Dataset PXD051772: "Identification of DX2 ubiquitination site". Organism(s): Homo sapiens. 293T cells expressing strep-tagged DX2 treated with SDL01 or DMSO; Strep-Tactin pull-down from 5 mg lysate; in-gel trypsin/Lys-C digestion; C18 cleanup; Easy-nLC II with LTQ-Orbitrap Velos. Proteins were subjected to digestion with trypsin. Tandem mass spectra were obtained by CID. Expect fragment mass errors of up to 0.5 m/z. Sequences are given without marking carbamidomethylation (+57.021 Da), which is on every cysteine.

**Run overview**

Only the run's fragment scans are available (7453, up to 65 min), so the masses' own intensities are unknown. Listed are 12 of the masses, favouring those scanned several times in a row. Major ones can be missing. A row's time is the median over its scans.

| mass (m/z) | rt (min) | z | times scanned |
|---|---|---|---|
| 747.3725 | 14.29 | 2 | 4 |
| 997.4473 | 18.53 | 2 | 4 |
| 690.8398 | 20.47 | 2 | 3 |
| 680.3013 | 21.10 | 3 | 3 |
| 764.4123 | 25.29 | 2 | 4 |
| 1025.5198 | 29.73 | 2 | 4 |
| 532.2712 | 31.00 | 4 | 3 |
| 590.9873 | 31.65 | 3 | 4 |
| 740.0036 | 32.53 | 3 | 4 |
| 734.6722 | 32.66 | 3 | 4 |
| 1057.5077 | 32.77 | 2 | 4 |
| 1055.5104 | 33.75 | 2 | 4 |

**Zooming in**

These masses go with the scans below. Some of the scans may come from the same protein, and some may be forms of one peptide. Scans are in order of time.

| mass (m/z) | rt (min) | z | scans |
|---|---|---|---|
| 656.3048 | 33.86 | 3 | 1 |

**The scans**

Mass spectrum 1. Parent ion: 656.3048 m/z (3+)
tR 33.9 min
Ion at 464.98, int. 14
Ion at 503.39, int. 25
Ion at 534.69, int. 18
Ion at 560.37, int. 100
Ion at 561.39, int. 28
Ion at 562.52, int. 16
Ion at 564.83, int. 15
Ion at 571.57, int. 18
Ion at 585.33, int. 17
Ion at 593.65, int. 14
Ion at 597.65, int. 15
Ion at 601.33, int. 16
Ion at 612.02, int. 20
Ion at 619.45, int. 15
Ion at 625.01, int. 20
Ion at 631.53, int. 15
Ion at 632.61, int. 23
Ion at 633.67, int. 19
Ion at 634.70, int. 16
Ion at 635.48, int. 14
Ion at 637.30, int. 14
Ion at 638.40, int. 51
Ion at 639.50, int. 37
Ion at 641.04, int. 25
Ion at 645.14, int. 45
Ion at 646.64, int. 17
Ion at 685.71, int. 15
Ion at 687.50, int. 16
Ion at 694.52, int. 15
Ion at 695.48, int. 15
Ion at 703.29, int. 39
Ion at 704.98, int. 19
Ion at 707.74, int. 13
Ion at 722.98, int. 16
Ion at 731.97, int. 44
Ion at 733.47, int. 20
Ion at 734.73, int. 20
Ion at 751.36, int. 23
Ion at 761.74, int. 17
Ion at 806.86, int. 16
Best match: no reliable match

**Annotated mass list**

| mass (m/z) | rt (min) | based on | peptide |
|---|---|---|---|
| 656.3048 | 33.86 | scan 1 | unassigned |